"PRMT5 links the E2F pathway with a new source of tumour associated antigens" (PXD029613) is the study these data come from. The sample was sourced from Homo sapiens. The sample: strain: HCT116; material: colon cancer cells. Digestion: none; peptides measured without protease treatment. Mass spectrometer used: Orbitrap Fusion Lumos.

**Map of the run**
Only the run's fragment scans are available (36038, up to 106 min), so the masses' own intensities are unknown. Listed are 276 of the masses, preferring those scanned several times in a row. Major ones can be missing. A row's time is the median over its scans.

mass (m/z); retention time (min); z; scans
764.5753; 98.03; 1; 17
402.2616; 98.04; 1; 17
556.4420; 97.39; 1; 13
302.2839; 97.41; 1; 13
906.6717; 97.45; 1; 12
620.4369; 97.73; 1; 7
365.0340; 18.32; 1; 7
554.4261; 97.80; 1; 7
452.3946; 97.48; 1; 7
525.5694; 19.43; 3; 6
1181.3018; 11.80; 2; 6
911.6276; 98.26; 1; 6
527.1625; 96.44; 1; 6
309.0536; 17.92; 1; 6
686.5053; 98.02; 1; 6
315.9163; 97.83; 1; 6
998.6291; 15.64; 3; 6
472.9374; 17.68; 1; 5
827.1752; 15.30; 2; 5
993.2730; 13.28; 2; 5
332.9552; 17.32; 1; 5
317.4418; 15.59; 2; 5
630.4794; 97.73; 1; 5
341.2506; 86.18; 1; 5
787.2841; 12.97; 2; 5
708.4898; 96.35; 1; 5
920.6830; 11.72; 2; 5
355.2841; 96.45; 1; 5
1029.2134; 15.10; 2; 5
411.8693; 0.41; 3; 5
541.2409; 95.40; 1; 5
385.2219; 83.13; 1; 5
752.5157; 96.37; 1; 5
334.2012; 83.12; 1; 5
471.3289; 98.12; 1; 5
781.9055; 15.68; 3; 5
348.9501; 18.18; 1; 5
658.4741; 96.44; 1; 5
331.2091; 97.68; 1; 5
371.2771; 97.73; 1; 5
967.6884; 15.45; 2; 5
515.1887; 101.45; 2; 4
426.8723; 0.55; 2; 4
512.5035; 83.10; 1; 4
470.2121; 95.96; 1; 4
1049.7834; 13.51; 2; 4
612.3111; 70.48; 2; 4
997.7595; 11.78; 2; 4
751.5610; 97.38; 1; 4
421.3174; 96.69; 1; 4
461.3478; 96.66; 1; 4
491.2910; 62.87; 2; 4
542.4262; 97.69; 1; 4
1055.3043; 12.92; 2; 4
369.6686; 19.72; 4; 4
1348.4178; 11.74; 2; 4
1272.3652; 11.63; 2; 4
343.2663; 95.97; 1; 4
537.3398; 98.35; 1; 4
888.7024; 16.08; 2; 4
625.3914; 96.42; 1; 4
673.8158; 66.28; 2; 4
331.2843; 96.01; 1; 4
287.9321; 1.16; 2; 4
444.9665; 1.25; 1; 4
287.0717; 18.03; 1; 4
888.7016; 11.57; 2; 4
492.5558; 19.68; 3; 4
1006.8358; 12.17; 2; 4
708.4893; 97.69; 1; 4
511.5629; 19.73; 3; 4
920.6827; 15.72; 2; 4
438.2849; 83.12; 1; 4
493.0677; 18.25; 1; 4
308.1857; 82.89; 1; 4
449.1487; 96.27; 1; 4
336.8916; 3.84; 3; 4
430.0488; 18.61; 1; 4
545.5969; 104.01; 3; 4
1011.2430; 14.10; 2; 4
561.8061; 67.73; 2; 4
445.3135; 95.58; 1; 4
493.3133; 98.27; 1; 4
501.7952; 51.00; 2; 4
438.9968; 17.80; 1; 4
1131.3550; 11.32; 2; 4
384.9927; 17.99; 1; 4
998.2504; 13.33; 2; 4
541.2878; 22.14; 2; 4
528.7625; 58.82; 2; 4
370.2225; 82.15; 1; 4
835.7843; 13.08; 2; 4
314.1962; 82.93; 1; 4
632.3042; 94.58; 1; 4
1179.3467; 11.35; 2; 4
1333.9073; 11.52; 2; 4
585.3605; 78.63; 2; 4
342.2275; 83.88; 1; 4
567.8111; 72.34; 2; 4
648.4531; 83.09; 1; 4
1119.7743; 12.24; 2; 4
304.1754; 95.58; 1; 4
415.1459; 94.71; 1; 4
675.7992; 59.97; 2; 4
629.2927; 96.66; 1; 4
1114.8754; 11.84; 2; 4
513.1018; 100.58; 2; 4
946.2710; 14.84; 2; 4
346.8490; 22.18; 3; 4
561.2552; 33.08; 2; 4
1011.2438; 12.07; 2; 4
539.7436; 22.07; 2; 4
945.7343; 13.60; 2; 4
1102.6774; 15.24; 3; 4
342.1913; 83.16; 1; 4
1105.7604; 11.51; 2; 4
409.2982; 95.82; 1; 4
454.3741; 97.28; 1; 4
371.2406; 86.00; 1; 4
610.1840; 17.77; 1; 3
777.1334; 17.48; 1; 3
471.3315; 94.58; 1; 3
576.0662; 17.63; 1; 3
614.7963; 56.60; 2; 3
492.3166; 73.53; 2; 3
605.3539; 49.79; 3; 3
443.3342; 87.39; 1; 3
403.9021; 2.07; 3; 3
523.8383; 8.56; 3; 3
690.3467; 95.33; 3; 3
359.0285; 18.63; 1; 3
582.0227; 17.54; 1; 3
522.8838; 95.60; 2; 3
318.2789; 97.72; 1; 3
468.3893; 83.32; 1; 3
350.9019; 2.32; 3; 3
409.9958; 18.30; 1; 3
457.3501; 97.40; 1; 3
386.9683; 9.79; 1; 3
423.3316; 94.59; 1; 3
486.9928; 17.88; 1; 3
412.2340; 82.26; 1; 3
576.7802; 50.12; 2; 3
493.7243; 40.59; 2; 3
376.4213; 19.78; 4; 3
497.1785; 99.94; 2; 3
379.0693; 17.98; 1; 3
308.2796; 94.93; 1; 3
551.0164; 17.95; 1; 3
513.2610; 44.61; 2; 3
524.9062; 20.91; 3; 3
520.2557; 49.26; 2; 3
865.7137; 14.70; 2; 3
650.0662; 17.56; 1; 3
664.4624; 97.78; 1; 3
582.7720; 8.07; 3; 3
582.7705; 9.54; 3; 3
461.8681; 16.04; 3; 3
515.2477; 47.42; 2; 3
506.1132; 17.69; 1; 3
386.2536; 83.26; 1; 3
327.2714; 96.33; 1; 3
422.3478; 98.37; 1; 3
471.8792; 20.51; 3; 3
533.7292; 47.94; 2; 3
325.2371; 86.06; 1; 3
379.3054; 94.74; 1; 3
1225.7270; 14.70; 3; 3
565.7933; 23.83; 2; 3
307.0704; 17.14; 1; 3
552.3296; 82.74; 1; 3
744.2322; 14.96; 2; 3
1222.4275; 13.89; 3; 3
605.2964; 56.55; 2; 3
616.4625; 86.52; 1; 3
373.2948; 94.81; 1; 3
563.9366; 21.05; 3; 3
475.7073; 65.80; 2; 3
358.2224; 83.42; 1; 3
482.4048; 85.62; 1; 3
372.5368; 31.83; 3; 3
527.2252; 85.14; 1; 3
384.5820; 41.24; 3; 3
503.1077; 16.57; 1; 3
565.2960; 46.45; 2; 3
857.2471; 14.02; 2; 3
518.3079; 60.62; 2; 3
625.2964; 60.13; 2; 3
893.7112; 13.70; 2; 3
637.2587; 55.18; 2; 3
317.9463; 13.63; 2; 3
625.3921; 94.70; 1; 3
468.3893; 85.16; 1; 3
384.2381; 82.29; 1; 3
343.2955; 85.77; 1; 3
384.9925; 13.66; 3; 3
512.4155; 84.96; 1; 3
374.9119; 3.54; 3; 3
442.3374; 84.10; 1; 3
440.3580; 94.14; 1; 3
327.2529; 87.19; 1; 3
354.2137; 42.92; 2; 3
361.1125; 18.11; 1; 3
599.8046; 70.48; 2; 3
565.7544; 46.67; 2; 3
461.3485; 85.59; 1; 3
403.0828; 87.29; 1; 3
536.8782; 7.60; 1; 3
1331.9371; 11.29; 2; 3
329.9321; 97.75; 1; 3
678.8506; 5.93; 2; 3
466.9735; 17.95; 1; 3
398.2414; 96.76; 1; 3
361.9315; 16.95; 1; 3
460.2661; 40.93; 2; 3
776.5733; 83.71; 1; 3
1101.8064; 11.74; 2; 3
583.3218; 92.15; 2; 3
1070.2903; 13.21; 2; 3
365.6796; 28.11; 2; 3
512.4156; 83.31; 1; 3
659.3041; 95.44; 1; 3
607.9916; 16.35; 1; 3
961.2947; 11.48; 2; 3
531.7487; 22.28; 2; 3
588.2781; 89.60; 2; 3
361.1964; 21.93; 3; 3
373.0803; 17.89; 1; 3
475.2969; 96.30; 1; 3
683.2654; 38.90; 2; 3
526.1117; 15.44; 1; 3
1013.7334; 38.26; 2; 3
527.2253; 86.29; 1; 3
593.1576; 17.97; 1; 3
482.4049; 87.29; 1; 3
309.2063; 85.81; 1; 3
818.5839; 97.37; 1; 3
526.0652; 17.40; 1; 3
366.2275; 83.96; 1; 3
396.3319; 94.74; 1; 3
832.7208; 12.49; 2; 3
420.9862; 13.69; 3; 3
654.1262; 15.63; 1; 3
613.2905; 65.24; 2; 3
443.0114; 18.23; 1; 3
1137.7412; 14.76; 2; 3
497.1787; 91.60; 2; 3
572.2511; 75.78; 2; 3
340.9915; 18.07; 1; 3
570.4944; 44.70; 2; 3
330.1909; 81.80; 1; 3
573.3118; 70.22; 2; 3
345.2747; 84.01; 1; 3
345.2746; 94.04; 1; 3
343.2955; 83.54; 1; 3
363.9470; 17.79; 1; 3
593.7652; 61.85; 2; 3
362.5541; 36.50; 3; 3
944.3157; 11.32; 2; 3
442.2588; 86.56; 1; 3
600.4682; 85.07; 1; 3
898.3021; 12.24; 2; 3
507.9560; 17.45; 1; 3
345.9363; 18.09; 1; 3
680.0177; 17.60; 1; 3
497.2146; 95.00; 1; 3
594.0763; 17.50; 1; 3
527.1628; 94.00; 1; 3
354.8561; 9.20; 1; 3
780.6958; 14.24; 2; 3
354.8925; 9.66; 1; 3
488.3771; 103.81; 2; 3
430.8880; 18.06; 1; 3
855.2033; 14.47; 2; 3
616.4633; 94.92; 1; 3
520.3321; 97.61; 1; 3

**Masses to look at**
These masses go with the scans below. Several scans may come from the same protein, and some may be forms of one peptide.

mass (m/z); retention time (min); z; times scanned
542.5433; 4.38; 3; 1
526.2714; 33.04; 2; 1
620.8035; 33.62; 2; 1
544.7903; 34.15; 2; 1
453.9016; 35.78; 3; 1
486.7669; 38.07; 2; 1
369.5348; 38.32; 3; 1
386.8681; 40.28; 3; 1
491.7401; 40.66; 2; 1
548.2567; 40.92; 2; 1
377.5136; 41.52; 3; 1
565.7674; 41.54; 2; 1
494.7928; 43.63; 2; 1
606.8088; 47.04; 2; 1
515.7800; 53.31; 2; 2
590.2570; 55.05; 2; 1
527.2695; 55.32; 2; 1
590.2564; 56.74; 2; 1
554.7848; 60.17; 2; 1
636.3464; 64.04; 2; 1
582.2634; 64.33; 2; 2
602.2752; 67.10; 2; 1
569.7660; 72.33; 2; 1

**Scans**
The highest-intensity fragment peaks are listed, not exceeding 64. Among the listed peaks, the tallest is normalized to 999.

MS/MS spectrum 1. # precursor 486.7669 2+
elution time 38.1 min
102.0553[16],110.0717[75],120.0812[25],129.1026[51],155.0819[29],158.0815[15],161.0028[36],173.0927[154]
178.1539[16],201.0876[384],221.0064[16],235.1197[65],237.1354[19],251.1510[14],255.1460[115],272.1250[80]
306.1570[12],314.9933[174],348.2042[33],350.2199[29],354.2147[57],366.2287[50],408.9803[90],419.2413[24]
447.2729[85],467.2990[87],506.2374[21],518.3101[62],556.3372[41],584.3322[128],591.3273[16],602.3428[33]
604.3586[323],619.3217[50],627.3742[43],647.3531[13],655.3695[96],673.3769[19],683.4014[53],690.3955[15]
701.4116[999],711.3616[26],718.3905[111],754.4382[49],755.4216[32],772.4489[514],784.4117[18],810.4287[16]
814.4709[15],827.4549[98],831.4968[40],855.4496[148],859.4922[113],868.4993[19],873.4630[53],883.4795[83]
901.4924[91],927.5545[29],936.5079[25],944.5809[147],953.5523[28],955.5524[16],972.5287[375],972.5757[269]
Matched peaks:
255.1460,y2 +HV
354.2147,y3 +V
467.2990,y4 +L
604.3586,y5 +H
701.4116,y6 +P
772.4489,y7 +A
901.4924,y8 +E
201.0876,b2 +AE
272.1250,b3 +A
506.2374,b5 +PH
619.3217,b6 +L
718.3905,b7 +V
855.4496,b8 +H
237.1354,y2-H2O
883.4795,y8-H2O
173.0927,a2
591.3273,a6
690.3955,a7
827.4549,a8
972.5287,prec
235.1197,int(PH)
251.1510,int(HL)
306.1570,int(APH)
348.2042,int(PHL)
350.2199,int(HLV)
419.2413,int(APHL)
447.2729,int(PHLV)
584.3322,int(PHLVH)
102.0553,immonium E
110.0717,immonium H
Peptide: AEAPHLVHV
Match probability: 0.99
Competing matches: none found

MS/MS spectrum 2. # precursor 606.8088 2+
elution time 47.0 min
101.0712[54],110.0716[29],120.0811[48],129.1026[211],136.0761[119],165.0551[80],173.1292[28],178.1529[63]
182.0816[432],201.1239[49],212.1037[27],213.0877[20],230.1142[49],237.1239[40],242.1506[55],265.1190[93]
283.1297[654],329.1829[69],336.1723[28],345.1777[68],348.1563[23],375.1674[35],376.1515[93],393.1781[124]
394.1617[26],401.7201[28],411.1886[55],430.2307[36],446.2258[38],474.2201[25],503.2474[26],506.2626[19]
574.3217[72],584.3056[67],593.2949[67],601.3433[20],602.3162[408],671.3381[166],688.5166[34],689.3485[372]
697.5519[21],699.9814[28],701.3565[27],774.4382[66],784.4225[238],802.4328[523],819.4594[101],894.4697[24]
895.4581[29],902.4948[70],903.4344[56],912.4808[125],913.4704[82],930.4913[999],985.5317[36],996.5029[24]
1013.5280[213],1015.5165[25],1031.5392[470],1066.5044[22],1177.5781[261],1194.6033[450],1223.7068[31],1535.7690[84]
Matched peaks:
182.0816,y1 +Y
283.1297,y2 +T
411.1886,y3 +Q
345.1777,b3 +KTD
446.2258,b4 +T
503.2474,b5 +G
602.3162,b6 +V
689.3485,b7 +S
802.4328,b8 +L
401.7201,b8^2
930.4913,b9 +Q
1031.5392,b10 +T
265.1190,y2-H2O
393.1781,y3-H2O
394.1617,y3-NH3
506.2626,y4-H2O
593.2949,y5-H2O
1066.5044,y10-H2O
584.3056,b6-H2O
671.3381,b7-H2O
336.1723,b7-H2O^2
784.4225,b8-H2O
912.4808,b9-H2O
913.4704,b9-NH3
1013.5280,b10-H2O
574.3217,a6
774.4382,a8
902.4948,a9
173.1292,int(SL-CO)
201.1239,int(SL)
212.1037,int(QT-H2O)
230.1142,int(QT)
242.1506,int(LQ)
329.1829,int(SLQ)
430.2307,int(SLQT)
101.0712,immonium Q
136.0761,immonium Y
Peptide: KTDTGVSLQTY
Match probability: 0.99
Competing matches: none found

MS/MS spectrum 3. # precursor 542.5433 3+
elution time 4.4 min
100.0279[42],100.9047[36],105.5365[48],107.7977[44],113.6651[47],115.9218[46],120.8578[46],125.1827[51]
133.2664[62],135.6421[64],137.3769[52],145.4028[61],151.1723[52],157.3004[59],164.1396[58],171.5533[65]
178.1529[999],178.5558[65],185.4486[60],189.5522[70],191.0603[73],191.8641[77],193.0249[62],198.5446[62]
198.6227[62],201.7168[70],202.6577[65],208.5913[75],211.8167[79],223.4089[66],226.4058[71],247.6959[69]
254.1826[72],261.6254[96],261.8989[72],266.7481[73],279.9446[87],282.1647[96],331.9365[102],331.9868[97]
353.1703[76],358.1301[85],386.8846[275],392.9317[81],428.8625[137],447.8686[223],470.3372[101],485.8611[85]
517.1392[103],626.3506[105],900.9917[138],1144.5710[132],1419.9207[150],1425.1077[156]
Matched peaks: no assignments
Peptide: no peptide assigned

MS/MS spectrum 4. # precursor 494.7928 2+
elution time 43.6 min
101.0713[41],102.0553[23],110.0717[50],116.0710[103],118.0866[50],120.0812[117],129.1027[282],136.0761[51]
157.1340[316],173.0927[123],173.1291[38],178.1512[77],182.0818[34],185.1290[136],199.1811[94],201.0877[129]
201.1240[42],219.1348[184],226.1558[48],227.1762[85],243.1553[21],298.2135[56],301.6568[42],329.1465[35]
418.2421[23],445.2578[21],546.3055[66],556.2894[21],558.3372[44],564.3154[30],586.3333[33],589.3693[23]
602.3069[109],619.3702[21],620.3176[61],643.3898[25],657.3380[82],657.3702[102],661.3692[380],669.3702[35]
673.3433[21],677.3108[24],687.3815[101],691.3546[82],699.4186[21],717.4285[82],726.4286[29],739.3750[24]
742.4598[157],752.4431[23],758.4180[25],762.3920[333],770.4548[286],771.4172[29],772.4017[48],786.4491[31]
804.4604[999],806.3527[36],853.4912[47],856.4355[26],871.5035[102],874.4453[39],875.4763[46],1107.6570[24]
Matched peaks:
118.0866,y1 +V
219.1348,y2 +T
589.3693,y5 +RTI
717.4285,y6 +Q
804.4604,y7 +S
185.1290,b2 +AL
657.3702,b6
770.4548,b7 +I
871.5035,b8 +T
201.1240,y2-H2O
699.4186,y6-H2O
786.4491,y7-H2O
752.4431,b7-H2O
853.4912,b8-H2O
157.1340,a2
742.4598,a7
101.0713,immonium Q
Peptide: ALSQRTITV
Match probability: 0.99
Competing matches: none found

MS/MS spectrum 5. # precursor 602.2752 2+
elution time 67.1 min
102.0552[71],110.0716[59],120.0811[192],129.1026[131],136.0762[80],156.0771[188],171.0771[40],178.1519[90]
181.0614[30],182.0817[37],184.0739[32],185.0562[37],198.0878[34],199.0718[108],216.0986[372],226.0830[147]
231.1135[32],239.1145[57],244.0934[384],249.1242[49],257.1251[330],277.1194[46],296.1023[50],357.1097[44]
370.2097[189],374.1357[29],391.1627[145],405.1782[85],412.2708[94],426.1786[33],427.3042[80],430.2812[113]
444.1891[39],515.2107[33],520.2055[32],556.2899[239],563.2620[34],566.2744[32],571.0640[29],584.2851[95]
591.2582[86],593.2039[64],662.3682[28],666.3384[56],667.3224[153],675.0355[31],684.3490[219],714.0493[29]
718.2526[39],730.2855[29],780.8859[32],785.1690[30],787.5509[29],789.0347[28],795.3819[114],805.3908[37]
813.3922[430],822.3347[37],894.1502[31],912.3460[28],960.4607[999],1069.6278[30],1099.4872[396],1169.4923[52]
Matched peaks:
156.0771,y1 +H
257.1251,y2 +T
370.2097,y3 +I
556.2899,y4 +W
684.3490,y5 +Q
813.3922,y6 +E
960.4607,y7 +F
244.0934,b2 +NE
391.1627,b3 +F
520.2055,b4 +E
239.1145,y2-H2O
666.3384,y5-H2O
667.3224,y5-NH3
795.3819,y6-H2O
226.0830,b2-H2O
374.1357,b3-NH3
216.0986,a2
249.1242,int(EF-CO)
277.1194,int(EF)
405.1782,int(FEQ)
426.1786,int(EQW-H2O)
444.1891,int(EQW)
591.2582,int(FEQW)
102.0552,immonium E
110.0716,immonium H
120.0811,immonium F
Peptide: NEFEQWITH
Match probability: 0.99
Competing matches: none found

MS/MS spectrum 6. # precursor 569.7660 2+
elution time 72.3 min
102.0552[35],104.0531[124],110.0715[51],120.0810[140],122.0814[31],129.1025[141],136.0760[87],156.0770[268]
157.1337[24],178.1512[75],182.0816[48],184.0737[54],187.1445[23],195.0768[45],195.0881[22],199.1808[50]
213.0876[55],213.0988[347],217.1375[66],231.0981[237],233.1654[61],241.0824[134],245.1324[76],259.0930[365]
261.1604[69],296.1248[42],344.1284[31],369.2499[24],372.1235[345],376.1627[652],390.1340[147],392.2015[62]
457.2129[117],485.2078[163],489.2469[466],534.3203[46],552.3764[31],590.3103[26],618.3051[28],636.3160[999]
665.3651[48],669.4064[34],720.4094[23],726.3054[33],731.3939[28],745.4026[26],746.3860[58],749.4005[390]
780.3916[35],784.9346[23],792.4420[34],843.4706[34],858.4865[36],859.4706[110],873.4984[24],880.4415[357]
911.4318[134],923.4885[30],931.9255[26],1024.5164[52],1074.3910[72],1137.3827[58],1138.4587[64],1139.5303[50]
Matched peaks:
156.0770,y1 +H
213.0988,y2 +G
376.1627,y3 +Y
489.2469,y4 +I
636.3160,y5 +F
749.4005,y6 +L
880.4415,y7 +M
259.0930,b2 +EE
390.1340,b3 +M
195.0881,y2-H2O
241.0824,b2-H2O
372.1235,b3-H2O
485.2078,b4-H2O
102.0552,a1
231.0981,a2
217.1375,int(ML-CO)
233.1654,int(LF-CO)
245.1324,int(ML)
261.1604,int(LF)
392.2015,int(MLF)
104.0531,immonium M
110.0715,immonium H
120.0810,immonium F
136.0760,immonium Y
Peptide: EEMLFIYGH
Match probability: 0.99
Competing matches: none found
Apparently also in the isolation window: ILMDERTFL/2 at m/z 569.30, with y5 665.3651, y6 780.3916, y7 911.4318, y8 1024.5164

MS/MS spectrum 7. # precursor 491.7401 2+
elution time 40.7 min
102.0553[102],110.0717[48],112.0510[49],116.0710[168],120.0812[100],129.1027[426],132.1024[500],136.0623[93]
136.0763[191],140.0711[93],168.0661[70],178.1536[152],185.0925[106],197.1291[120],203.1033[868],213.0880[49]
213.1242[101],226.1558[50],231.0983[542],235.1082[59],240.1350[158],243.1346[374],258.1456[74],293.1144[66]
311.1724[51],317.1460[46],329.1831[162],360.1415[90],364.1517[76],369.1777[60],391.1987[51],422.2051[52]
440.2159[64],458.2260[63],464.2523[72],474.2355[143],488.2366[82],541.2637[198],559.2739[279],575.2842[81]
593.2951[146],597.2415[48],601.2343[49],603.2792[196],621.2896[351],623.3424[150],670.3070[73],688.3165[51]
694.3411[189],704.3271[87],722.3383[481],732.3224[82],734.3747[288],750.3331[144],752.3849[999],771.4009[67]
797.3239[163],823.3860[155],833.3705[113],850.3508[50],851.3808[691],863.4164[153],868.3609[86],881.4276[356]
Matched peaks:
132.1024,y1 +I
623.3424,y5
752.3849,y6 +E
881.4276,y7 +E
231.0983,b2 +TE
360.1415,b3 +E
488.2366,b4 +K
559.2739,b5 +A
722.3383,b6 +Y
851.3808,b7 +E
243.1346,y2-H2O
734.3747,y6-H2O
863.4164,y7-H2O
213.0880,b2-H2O
541.2637,b5-H2O
704.3271,b6-H2O
833.3705,b7-H2O
203.1033,a2
694.3411,a6
823.3860,a7
235.1082,int(AY)
240.1350,int(EK-H2O)
258.1456,int(EK)
293.1144,int(YE)
311.1724,int(EKA-H2O)
329.1831,int(EKA)
364.1517,int(AYE)
458.2260,int(EEKA)
102.0553,immonium E
136.0763,immonium Y
Peptide: TEEKAYEI
Match probability: 0.99
Competing matches: none found

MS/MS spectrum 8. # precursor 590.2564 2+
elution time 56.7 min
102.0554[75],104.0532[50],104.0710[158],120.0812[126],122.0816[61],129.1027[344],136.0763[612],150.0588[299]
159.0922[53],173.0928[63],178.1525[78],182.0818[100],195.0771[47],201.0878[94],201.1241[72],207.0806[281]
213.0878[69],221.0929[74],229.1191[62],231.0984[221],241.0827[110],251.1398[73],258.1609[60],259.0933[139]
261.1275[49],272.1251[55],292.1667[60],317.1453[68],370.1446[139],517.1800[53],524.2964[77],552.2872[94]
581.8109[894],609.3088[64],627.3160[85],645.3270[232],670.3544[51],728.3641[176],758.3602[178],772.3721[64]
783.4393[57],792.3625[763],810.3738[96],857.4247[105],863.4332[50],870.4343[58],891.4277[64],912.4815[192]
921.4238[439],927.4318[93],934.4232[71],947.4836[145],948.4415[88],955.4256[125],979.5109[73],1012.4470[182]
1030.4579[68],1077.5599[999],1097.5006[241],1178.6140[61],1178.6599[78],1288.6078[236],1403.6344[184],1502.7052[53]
Matched peaks:
150.0588,y1 +M
207.0806,y2 +G
370.1446,y3 +Y
517.1800,y4 +M[Oxidation]
758.3602,y6 +KL
921.4238,y7 +Y
259.0933,b2 +EE
810.3738,b6
1030.4579,b8 +YG
857.4247,y7-CH4SO
241.0827,b2-H2O
645.3270,b5-H2O
792.3625,b6-H2O
955.4256,b7-H2O
1012.4470,b8-H2O
102.0554,a1
231.0984,a2
552.2872,int(YKLM[Oxidation])
104.0532,immonium M
136.0763,immonium Y
Peptide: EEYKLM[Oxidation]YGM
Match probability: 0.99
Competing matches: none found

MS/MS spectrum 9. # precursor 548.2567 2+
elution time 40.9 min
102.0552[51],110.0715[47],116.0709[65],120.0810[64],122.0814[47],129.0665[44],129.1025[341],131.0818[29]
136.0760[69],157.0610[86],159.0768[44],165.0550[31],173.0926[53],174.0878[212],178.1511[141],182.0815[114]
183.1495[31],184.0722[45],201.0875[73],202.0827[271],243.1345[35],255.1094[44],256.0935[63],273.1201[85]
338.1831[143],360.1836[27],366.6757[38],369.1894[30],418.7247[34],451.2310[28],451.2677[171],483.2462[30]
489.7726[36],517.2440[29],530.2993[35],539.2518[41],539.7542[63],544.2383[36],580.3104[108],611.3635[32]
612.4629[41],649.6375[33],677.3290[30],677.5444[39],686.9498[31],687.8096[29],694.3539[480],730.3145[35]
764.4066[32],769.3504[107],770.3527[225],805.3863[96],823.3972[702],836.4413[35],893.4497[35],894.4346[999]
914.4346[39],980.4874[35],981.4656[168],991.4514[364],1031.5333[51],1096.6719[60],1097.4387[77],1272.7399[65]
Matched peaks:
182.0815,y1 +Y
338.1831,y2 +R
451.2677,y3 +L
580.3104,y4 +E
694.3539,y5 +N
823.3972,y6 +E
894.4346,y7 +A
981.4656,y8 +S
202.0827,b2 +NS
273.1201,b3 +A
914.4346,b8
677.3290,y5-NH3
805.3863,y6-H2O
184.0722,b2-H2O
255.1094,b3-H2O
256.0935,b3-NH3
174.0878,a2
539.2518,prec-H2O^2
131.0818,int(SA-CO)
159.0768,int(SA)
173.0926,int(AE-CO)
201.0875,int(AE)
243.1345,int(EL)
102.0552,immonium E
136.0760,immonium Y
Peptide: NSAENELRY
Match probability: 0.99
Competing matches: none found

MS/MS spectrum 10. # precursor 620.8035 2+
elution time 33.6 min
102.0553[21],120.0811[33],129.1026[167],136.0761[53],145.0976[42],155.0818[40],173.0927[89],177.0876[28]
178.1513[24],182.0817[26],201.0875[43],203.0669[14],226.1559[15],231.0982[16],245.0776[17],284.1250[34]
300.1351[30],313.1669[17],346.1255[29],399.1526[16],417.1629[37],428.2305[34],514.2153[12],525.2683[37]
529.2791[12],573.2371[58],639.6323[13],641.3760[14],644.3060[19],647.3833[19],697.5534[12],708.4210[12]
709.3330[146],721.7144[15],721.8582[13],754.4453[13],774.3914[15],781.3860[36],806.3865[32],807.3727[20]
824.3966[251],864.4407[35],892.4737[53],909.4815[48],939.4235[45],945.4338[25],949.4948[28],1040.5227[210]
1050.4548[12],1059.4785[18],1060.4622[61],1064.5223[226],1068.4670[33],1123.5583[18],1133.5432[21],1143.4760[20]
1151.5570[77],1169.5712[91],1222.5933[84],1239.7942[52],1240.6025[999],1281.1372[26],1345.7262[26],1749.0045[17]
Matched peaks:
177.0876,y2 +SA
781.3860,y7
909.4815,y8 +K
1040.5227,y9 +M
1169.5712,y10 +E
201.0875,b2 +AE
892.4737,b7
949.4948,b8 +G
1064.5223,b9 +D
1151.5570,b10 +S
1133.5432,b10-H2O
173.0927,a2
1123.5583,a10
1240.6025,prec
102.0553,immonium E
136.0761,immonium Y
Peptide: AEMKRLYGDSA
Match probability: 0.99
Competing matches: none found

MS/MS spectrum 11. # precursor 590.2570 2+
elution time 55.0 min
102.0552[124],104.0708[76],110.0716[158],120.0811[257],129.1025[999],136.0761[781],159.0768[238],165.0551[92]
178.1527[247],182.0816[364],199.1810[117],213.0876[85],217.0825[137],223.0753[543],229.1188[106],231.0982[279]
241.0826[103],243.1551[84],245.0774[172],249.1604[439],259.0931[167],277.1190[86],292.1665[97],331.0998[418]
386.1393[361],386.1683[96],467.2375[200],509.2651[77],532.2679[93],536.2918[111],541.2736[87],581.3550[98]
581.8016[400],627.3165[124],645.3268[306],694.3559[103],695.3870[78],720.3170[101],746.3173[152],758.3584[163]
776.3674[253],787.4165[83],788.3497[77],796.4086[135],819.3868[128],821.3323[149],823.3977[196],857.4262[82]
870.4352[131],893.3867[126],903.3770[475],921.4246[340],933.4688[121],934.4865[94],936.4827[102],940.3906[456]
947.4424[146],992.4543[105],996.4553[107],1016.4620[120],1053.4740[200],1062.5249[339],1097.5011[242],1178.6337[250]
The same precursor as scan 8, but 2 min earlier. A modification may sit on another residue here, which would move the fragments between the two sites. Recurring here: that scan's b2, y6 and y7.
Matched peaks:
223.0753,y2 +GM[Oxidation]
386.1393,y3 +Y
758.3584,y6 +KLM
921.4246,y7 +Y
259.0931,b2 +EE
159.0768,y2-CH4SO
857.4262,y7-CH4SO
241.0826,b2-H2O
645.3268,b5-H2O
776.3674,b6-H2O
996.4553,b8-H2O
102.0552,a1
231.0982,a2
536.2918,int(YKLM)
136.0761,immonium Y
Peptide: EEYKLMYGM[Oxidation]
Match probability: 0.98
Competing matches: none found

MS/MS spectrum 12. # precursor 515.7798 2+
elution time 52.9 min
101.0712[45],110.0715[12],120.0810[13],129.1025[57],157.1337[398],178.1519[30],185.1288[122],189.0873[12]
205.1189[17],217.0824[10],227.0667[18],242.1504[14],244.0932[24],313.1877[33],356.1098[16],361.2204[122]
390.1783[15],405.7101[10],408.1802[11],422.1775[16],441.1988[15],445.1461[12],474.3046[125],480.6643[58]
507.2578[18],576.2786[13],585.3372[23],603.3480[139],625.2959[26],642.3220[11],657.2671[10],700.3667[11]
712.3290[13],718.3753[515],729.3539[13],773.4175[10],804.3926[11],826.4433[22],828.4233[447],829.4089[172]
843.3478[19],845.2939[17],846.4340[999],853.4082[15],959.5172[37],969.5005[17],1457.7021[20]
Matched peaks:
205.1189,y2 +SV
361.2204,y3 +R
474.3046,y4 +I
603.3480,y5 +E
718.3753,y6 +D
846.4340,y7 +Q
959.5172,y8 +I
185.1288,b2 +AI
313.1877,b3 +Q
826.4433,b7
585.3372,y5-H2O
700.3667,y6-H2O
828.4233,y7-H2O
829.4089,y7-NH3
157.1337,a2
242.1504,int(IQ)
244.0932,int(QD)
101.0712,immonium Q
Peptide: AIQDEIRSV
Match probability: 0.99
Competing matches: none found

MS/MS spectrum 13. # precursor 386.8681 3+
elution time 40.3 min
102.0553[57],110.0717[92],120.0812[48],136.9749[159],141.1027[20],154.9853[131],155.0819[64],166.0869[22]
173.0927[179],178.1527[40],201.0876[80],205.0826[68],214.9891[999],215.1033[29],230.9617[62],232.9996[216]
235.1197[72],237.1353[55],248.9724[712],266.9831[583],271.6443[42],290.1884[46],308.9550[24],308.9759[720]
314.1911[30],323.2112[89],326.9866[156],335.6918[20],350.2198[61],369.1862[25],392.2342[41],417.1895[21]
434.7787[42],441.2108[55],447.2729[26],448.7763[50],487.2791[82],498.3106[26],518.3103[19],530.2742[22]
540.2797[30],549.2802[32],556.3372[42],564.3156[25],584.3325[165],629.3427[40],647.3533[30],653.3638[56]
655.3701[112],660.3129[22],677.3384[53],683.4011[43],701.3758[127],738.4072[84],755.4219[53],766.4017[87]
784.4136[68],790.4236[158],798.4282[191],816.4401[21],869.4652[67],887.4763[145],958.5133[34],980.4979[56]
Relative to scan 1, this peptide measures about 186.06 Da heavier. The peaks in common include scan 1's b2. Moved by the same mass: that scan's y2 to 441.2108 (y4 here), y3 to 540.2797 (y5 here), y4 to 653.3638 (y6 here), y5 to 790.4236 (y7 here), y6 to 887.4763 (y8 here).
Matched peaks:
205.0826,y2 +DA
441.2108,y4 +HV
540.2797,y5 +V
653.3638,y6 +L
790.4236,y7 +H
887.4763,y8 +P
958.5133,y9 +A
201.0876,b2 +AE
869.4652,y8-H2O
173.0927,a2
102.0553,immonium E
110.0717,immonium H
Peptide: AEAPHLVHVDA
Match probability: 0.90
Competing matches: none found

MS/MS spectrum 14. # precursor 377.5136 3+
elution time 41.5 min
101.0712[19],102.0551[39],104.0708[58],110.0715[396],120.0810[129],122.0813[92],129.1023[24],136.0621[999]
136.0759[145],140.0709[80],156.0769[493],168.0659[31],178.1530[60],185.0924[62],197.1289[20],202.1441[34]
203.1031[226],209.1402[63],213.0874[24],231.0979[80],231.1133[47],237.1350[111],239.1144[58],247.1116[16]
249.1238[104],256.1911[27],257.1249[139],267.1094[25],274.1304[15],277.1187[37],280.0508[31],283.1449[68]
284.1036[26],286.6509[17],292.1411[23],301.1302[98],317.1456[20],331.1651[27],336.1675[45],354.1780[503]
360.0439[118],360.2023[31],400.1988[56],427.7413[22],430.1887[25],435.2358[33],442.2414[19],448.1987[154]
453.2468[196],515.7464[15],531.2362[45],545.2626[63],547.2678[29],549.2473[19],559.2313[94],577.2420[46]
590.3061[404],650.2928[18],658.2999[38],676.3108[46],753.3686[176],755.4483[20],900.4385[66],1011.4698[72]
Matched peaks:
156.0769,y1 +H
257.1249,y2 +T
354.1780,y3 +P
453.2468,y4 +V
590.3061,y5 +H
753.3686,y6 +Y
900.4385,y7 +F
231.0979,b2 +TE
239.1144,y2-H2O
336.1675,y3-H2O
435.2358,y4-H2O
286.6509,y5-H2O^2
1011.4698,y8-H2O
213.0874,b2-H2O
203.1031,a2
197.1289,int(VP)
209.1402,int(HV-CO)
237.1350,int(HV)
249.1238,int(EF-CO)
277.1187,int(EF)
301.1302,int(YH)
400.1988,int(YHV)
448.1987,int(FYH)
547.2678,int(FYHV)
577.2420,int(EFYH)
102.0551,immonium E
110.0715,immonium H
120.0810,immonium F
136.0759,immonium Y
Peptide: TEFYHVPTH
Match probability: 0.99
Competing matches: none found

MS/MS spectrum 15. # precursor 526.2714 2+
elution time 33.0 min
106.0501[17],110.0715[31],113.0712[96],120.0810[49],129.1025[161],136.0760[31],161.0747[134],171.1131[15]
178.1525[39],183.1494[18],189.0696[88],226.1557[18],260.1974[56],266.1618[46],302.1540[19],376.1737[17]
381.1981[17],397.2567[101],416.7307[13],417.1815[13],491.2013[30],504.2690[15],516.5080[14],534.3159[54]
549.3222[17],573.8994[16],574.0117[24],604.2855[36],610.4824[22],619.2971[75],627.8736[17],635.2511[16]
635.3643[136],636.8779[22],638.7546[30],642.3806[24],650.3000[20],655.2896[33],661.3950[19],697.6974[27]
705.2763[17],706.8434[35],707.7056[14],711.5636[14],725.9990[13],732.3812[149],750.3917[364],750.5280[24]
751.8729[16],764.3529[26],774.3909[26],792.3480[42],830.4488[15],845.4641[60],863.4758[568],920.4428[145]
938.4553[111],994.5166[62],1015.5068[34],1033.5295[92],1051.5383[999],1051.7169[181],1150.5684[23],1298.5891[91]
Matched peaks:
260.1974,y2 +KL
397.2567,y3 +H
534.3159,y4 +H
635.3643,y5 +T
750.3917,y6 +D
863.4758,y7 +L
994.5166,y8 +M
189.0696,b2 +GM
302.1540,b3 +L
417.1815,b4 +D
655.2896,b6 +TH
792.3480,b7 +H
920.4428,b8 +K
732.3812,y6-H2O
845.4641,y7-H2O
161.0747,a2
764.3529,a7
1051.5383,prec
266.1618,int(HK)
376.1737,int(THH)
491.2013,int(DTHH)
504.2690,int(THHK)
110.0715,immonium H
Peptide: GMLDTHHKL
Match probability: 0.99
Competing matches: none found

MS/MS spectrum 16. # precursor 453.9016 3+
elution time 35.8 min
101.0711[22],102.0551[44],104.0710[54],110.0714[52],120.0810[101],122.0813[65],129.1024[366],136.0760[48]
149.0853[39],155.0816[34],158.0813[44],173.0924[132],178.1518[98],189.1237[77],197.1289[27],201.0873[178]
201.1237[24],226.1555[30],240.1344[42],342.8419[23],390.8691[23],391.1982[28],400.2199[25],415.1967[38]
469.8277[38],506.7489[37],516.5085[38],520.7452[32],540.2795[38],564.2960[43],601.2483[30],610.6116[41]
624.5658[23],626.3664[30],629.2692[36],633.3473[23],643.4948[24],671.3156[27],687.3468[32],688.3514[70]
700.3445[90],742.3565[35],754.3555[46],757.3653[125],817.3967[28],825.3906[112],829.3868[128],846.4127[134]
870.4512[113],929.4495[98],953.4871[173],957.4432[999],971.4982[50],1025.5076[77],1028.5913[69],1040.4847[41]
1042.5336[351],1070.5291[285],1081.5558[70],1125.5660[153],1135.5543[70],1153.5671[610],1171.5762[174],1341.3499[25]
Matched peaks:
189.1237,y2 +VA
201.0873,b2 +AE
400.2199,b4 +KA
700.3445,b6 +YH
829.3868,b7 +E
415.1967,b7^2
957.4432,b8 +Q
1070.5291,b9 +L
1171.5762,b10 +T
1153.5671,b10-H2O
173.0924,a2
929.4495,a8
1042.5336,a9
201.1237,int(TV)
101.0711,immonium Q
102.0551,immonium E
110.0714,immonium H
136.0760,immonium Y
Peptide: AEKAYHEQLTVA
Match probability: 0.99
Competing matches: none found

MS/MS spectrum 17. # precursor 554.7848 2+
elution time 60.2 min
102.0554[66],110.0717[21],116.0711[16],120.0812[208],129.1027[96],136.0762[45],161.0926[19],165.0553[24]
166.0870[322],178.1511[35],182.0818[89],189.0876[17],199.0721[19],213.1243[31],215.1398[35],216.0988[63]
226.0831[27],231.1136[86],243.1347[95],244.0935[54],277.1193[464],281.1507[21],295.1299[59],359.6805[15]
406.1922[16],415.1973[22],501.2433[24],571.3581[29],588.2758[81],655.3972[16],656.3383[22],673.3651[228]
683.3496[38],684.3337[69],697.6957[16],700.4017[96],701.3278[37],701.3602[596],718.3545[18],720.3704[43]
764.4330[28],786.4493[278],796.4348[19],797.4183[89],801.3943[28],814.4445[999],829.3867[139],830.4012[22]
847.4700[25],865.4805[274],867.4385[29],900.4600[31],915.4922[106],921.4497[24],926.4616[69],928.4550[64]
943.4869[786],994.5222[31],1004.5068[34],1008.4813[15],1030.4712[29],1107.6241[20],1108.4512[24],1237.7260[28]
Matched peaks:
166.0870,y1 +F
295.1299,y2 +E
764.4330,y6
865.4805,y7 +T
994.5222,y8 +E
244.0935,b2 +NE
501.2433,b4 +TR
588.2758,b5 +S
701.3602,b6 +I
814.4445,b7 +I
943.4869,b8 +E
277.1193,y2-H2O
847.4700,y7-H2O
226.0831,b2-H2O
683.3496,b6-H2O
684.3337,b6-NH3
796.4348,b7-H2O
797.4183,b7-NH3
926.4616,b8-NH3
216.0988,a2
673.3651,a6
786.4493,a7
915.4922,a8
215.1398,int(IE-CO)
243.1347,int(IE)
102.0554,immonium E
120.0812,immonium F
Peptide: NETRSIIEF
Match probability: 0.99
Competing matches: none found

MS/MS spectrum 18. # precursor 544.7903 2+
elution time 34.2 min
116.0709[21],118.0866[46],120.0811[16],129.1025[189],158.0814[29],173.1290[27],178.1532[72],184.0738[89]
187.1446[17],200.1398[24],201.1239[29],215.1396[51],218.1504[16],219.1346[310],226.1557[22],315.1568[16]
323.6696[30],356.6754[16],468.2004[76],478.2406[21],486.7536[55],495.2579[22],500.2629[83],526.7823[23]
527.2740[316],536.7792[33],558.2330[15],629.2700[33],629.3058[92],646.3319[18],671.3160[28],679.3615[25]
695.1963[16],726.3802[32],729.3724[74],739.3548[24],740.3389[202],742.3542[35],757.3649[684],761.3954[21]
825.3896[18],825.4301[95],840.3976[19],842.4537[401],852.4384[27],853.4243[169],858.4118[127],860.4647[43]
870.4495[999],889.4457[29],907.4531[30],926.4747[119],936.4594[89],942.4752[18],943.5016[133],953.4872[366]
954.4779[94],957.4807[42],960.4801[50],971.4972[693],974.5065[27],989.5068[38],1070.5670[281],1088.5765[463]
Matched peaks:
118.0866,y1 +V
219.1346,y2 +T
726.3802,y6
889.4457,y7 +Y
960.4801,y8 +A
200.1398,b2 +KA
500.2629,b4 +YH
629.3058,b5 +E
315.1568,b5^2
757.3649,b6 +Q
870.4495,b7 +L
971.4972,b8 +T
201.1239,y2-H2O
942.4752,y8-H2O
739.3548,b6-H2O
740.3389,b6-NH3
852.4384,b7-H2O
853.4243,b7-NH3
953.4872,b8-H2O
954.4779,b8-NH3
729.3724,a6
842.4537,a7
943.5016,a8
1088.5765,prec
187.1446,int(LT-CO)
215.1396,int(LT)
558.2330,int(YHEQ)
Peptide: KAYHEQLTV
Match probability: 0.99
Competing matches: none found

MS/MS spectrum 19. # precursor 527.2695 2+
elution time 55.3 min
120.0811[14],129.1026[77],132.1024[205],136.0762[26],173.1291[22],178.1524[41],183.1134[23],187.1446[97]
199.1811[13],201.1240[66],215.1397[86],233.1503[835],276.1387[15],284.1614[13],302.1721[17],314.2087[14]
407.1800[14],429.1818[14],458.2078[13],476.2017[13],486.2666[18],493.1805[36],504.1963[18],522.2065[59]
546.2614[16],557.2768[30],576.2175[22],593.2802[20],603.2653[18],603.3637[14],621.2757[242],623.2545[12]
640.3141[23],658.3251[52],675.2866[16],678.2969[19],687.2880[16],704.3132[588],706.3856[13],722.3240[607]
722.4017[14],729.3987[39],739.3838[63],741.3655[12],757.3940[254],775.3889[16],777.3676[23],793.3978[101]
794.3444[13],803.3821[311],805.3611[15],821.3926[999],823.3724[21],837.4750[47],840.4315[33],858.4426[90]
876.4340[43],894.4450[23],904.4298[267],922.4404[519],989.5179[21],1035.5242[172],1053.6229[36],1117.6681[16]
Matched peaks:
132.1024,y1 +I
233.1503,y2 +T
276.1387,b2 +KM[Oxidation]
407.1800,b3 +M
522.2065,b4 +D
621.2757,b5 +V
722.3240,b6 +T
821.3926,b7 +V
922.4404,b8 +T
215.1397,y2-H2O
314.2087,y3-H2O
458.2078,b4-CH4SO
504.1963,b4-H2O
557.2768,b5-CH4SO
603.2653,b5-H2O
658.3251,b6-CH4SO
704.3132,b6-H2O
757.3940,b7-CH4SO
803.3821,b7-H2O
858.4426,b8-CH4SO
904.4298,b8-H2O
593.2802,a5
793.3978,a7
894.4450,a8
173.1291,int(VT-CO)
183.1134,int(VT-H2O)
201.1240,int(VT)
284.1614,int(TVT-H2O)
302.1721,int(TVT)
493.1805,int(M[Oxidation]MDV)
Peptide: KM[Oxidation]MDVTVTI
Match probability: 0.90
Competing matches: KMM[Oxidation]DVTVTI (0.10)
These differ only in where the modification sits.

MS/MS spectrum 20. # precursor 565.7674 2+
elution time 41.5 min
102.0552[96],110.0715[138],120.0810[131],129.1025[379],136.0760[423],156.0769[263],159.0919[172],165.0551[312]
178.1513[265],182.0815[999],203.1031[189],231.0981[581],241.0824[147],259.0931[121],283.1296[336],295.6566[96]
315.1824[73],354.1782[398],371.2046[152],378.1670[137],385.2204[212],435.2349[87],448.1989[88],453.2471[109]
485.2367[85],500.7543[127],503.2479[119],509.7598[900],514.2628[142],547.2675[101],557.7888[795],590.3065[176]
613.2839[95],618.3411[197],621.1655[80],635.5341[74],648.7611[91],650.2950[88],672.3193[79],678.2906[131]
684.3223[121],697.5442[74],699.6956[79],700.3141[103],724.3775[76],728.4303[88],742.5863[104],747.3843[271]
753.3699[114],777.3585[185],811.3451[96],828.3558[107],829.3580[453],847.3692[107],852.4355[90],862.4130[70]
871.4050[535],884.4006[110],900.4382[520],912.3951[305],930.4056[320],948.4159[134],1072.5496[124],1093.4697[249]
Same neutral mass as scan 14, at another charge and at about the same time. The peaks in common include that scan's b2, y1, y3, y4, y5, y6 and y7.
Matched peaks:
156.0769,y1 +H
354.1782,y3 +PT
453.2471,y4 +V
590.3065,y5 +H
295.6566,y5^2
753.3699,y6 +Y
900.4382,y7 +F
231.0981,b2 +TE
378.1670,b3 +F
678.2906,b5 +YH
777.3585,b6 +V
435.2349,y4-H2O
203.1031,a2
650.2950,a5
448.1989,int(FYH)
547.2675,int(FYHV)
102.0552,immonium E
110.0715,immonium H
120.0810,immonium F
136.0760,immonium Y
Peptide: TEFYHVPTH
Match probability: 0.99
Competing matches: none found
Apparently also in the isolation window: RLDEARQML/2 at m/z 566.30, with b3 385.2204, b4 514.2628, y5 618.3411, y6 747.3843, y7 862.4130

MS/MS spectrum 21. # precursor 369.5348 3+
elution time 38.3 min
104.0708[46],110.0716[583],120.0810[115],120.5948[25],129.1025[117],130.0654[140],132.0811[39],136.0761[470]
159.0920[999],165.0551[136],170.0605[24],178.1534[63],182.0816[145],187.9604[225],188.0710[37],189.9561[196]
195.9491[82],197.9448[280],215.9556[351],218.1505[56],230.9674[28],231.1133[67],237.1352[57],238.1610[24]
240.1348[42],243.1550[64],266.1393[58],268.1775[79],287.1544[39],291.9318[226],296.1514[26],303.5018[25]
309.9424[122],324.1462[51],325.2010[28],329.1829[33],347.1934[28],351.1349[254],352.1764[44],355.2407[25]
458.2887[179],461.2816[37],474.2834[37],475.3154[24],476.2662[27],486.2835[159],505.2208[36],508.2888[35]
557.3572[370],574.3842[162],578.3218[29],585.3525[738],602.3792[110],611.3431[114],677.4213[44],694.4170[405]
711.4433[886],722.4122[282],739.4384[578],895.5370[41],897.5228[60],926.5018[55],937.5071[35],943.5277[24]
Matched peaks:
182.0816,y1 +Y
505.2208,y3 +HW
602.3792,b5
739.4384,b6 +H
268.1775,b2-NH3
486.2835,b4-NH3
243.1550,b4-H2O^2
585.3525,b5-NH3
722.4122,b6-NH3
574.3842,a5
711.4433,a6
237.1352,int(VH)
296.1514,int(HW-CO)
324.1462,int(HW)
474.2834,int(RAFV)
110.0716,immonium H
120.0810,immonium F
136.0761,immonium Y
159.0920,immonium W
Peptide: KRAFVHWY
Match probability: 0.90
Competing matches: none found

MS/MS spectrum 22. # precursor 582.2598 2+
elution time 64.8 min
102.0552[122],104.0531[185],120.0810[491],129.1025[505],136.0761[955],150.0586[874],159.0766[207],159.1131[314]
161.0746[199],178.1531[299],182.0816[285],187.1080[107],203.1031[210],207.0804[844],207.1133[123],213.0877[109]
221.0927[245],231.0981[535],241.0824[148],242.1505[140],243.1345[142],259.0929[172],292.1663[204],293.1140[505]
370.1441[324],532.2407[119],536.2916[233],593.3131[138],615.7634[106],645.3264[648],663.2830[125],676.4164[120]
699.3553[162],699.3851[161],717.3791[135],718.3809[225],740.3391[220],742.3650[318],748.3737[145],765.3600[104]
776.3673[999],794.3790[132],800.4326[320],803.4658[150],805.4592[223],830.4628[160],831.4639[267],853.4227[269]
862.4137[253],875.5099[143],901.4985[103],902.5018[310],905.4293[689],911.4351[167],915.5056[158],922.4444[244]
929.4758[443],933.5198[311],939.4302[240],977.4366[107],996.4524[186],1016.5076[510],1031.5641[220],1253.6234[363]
Compared with scan 8, the neutral mass is about 15.99 Da lighter. The peaks in common include that scan's b2, y1, y2 and y3. Shifted by that mass: that scan's b6 to 794.3790, y6 to 742.3650, y7 to 905.4293.
Matched peaks:
150.0586,y1 +M
207.0804,y2 +G
370.1441,y3 +Y
742.3650,y6 +KLM
905.4293,y7 +Y
259.0929,b2 +EE
794.3790,b6
241.0824,b2-H2O
532.2407,b4-H2O
645.3264,b5-H2O
776.3673,b6-H2O
939.4302,b7-H2O
996.4524,b8-H2O
102.0552,a1
231.0981,a2
221.0927,int(YG)
292.1663,int(YK)
293.1140,int(EY)
536.2916,int(YKLM)
104.0531,immonium M
136.0761,immonium Y
Peptide: EEYKLMYGM
Match probability: 0.99
Competing matches: none found

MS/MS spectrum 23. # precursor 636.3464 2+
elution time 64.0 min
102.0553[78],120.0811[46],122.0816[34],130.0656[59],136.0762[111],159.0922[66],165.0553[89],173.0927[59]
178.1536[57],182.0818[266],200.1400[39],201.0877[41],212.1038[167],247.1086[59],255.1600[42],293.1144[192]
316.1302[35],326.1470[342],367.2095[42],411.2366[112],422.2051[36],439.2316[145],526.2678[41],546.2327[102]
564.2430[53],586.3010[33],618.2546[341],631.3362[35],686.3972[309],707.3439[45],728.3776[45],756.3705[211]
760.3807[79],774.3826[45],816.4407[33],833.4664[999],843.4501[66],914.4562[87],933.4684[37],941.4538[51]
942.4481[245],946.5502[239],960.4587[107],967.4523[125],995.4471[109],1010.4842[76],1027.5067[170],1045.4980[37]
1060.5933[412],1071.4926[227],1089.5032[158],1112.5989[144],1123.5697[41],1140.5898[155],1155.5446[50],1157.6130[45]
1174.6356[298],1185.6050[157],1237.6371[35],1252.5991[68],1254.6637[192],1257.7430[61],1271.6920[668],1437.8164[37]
Matched peaks:
686.3972,y6
833.4664,y7 +F
946.5502,y8 +I
1060.5933,y9 +N
1174.6356,y10 +N
212.1038,b2 +PN
326.1470,b3 +N
439.2316,b4 +I
586.3010,b5 +F
1027.5067,b9
1140.5898,b10 +L
816.4407,y7-NH3
1157.6130,y10-NH3
422.2051,b4-NH3
1010.4842,b9-NH3
1123.5697,b10-NH3
411.2366,a4
1112.5989,a10
1271.6920,prec
120.0811,immonium F
Peptide: PNNIFGNRNLL
Match probability: 0.99
Competing matches: none found
Apparently also in the isolation window: EAEPHPLWEY/2 at m/z 635.79, with y1 182.0818, b2 201.0877, b5 564.2430, y5 707.3439, b7 774.3826, y7 941.4538, b8 960.4587, b9 1089.5032

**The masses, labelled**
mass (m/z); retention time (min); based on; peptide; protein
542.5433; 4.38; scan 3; not assigned; -
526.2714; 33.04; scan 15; GMLDTHHKL; EIF5
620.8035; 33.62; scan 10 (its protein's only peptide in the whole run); AEMKRLYGDSA; GEMIN8 (rests on one peptide)
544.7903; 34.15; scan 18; KAYHEQLTV; TUBA1C
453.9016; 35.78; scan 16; AEKAYHEQLTVA; TUBA1C
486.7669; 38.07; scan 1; AEAPHLVHV; IDUA
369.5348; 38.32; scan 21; KRAFVHWY; TUBA1C (or a close relative)
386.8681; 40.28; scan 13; AEAPHLVHVDA; IDUA
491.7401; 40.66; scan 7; TEEKAYEI; STT3A
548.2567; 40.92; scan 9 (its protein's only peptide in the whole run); NSAENELRY; CCDC30 (rests on one peptide)
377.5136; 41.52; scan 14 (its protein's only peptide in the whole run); TEFYHVPTH; PDLIM5 (rests on one peptide)
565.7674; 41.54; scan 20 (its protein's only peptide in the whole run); TEFYHVPTH; PDLIM5 (rests on one peptide)
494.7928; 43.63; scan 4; ALSQRTITV; GADD45A
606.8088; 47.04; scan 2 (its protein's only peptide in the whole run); KTDTGVSLQTY; GDF15 (rests on one peptide)
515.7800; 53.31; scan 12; AIQDEIRSV; MAD2L1
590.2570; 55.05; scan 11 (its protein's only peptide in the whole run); EEYKLMYGM[Oxidation]; TRAPPC1 (rests on one peptide)
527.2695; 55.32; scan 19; KM[Oxidation]MDVTVTI (site uncertain); NOMO1 (or a close relative)
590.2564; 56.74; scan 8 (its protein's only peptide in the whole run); EEYKLM[Oxidation]YGM; TRAPPC1 (rests on one peptide)
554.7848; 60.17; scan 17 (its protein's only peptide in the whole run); NETRSIIEF; FAM111A (rests on one peptide)
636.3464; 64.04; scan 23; PNNIFGNRNLL; AGPS
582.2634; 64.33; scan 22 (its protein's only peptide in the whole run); EEYKLMYGM; TRAPPC1 (rests on one peptide)
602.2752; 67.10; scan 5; NEFEQWITH; SMG1
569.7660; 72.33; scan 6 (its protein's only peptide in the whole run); EEMLFIYGH; DBI (rests on one peptide)

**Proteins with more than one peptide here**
- Scans 1 and 13: 2 peptides of Alpha-L-iduronidase (IDUA, P35475). These scans cover residues 26-36 of its 653 residues.
- Scans 16, 18 and 21: 3 peptides of Tubulin alpha-1C chain (TUBA1C, Q9BQE3). These scans cover residues 278-289 and 401-408 of its 449 residues. 1 of the peptides could also come from a close relative.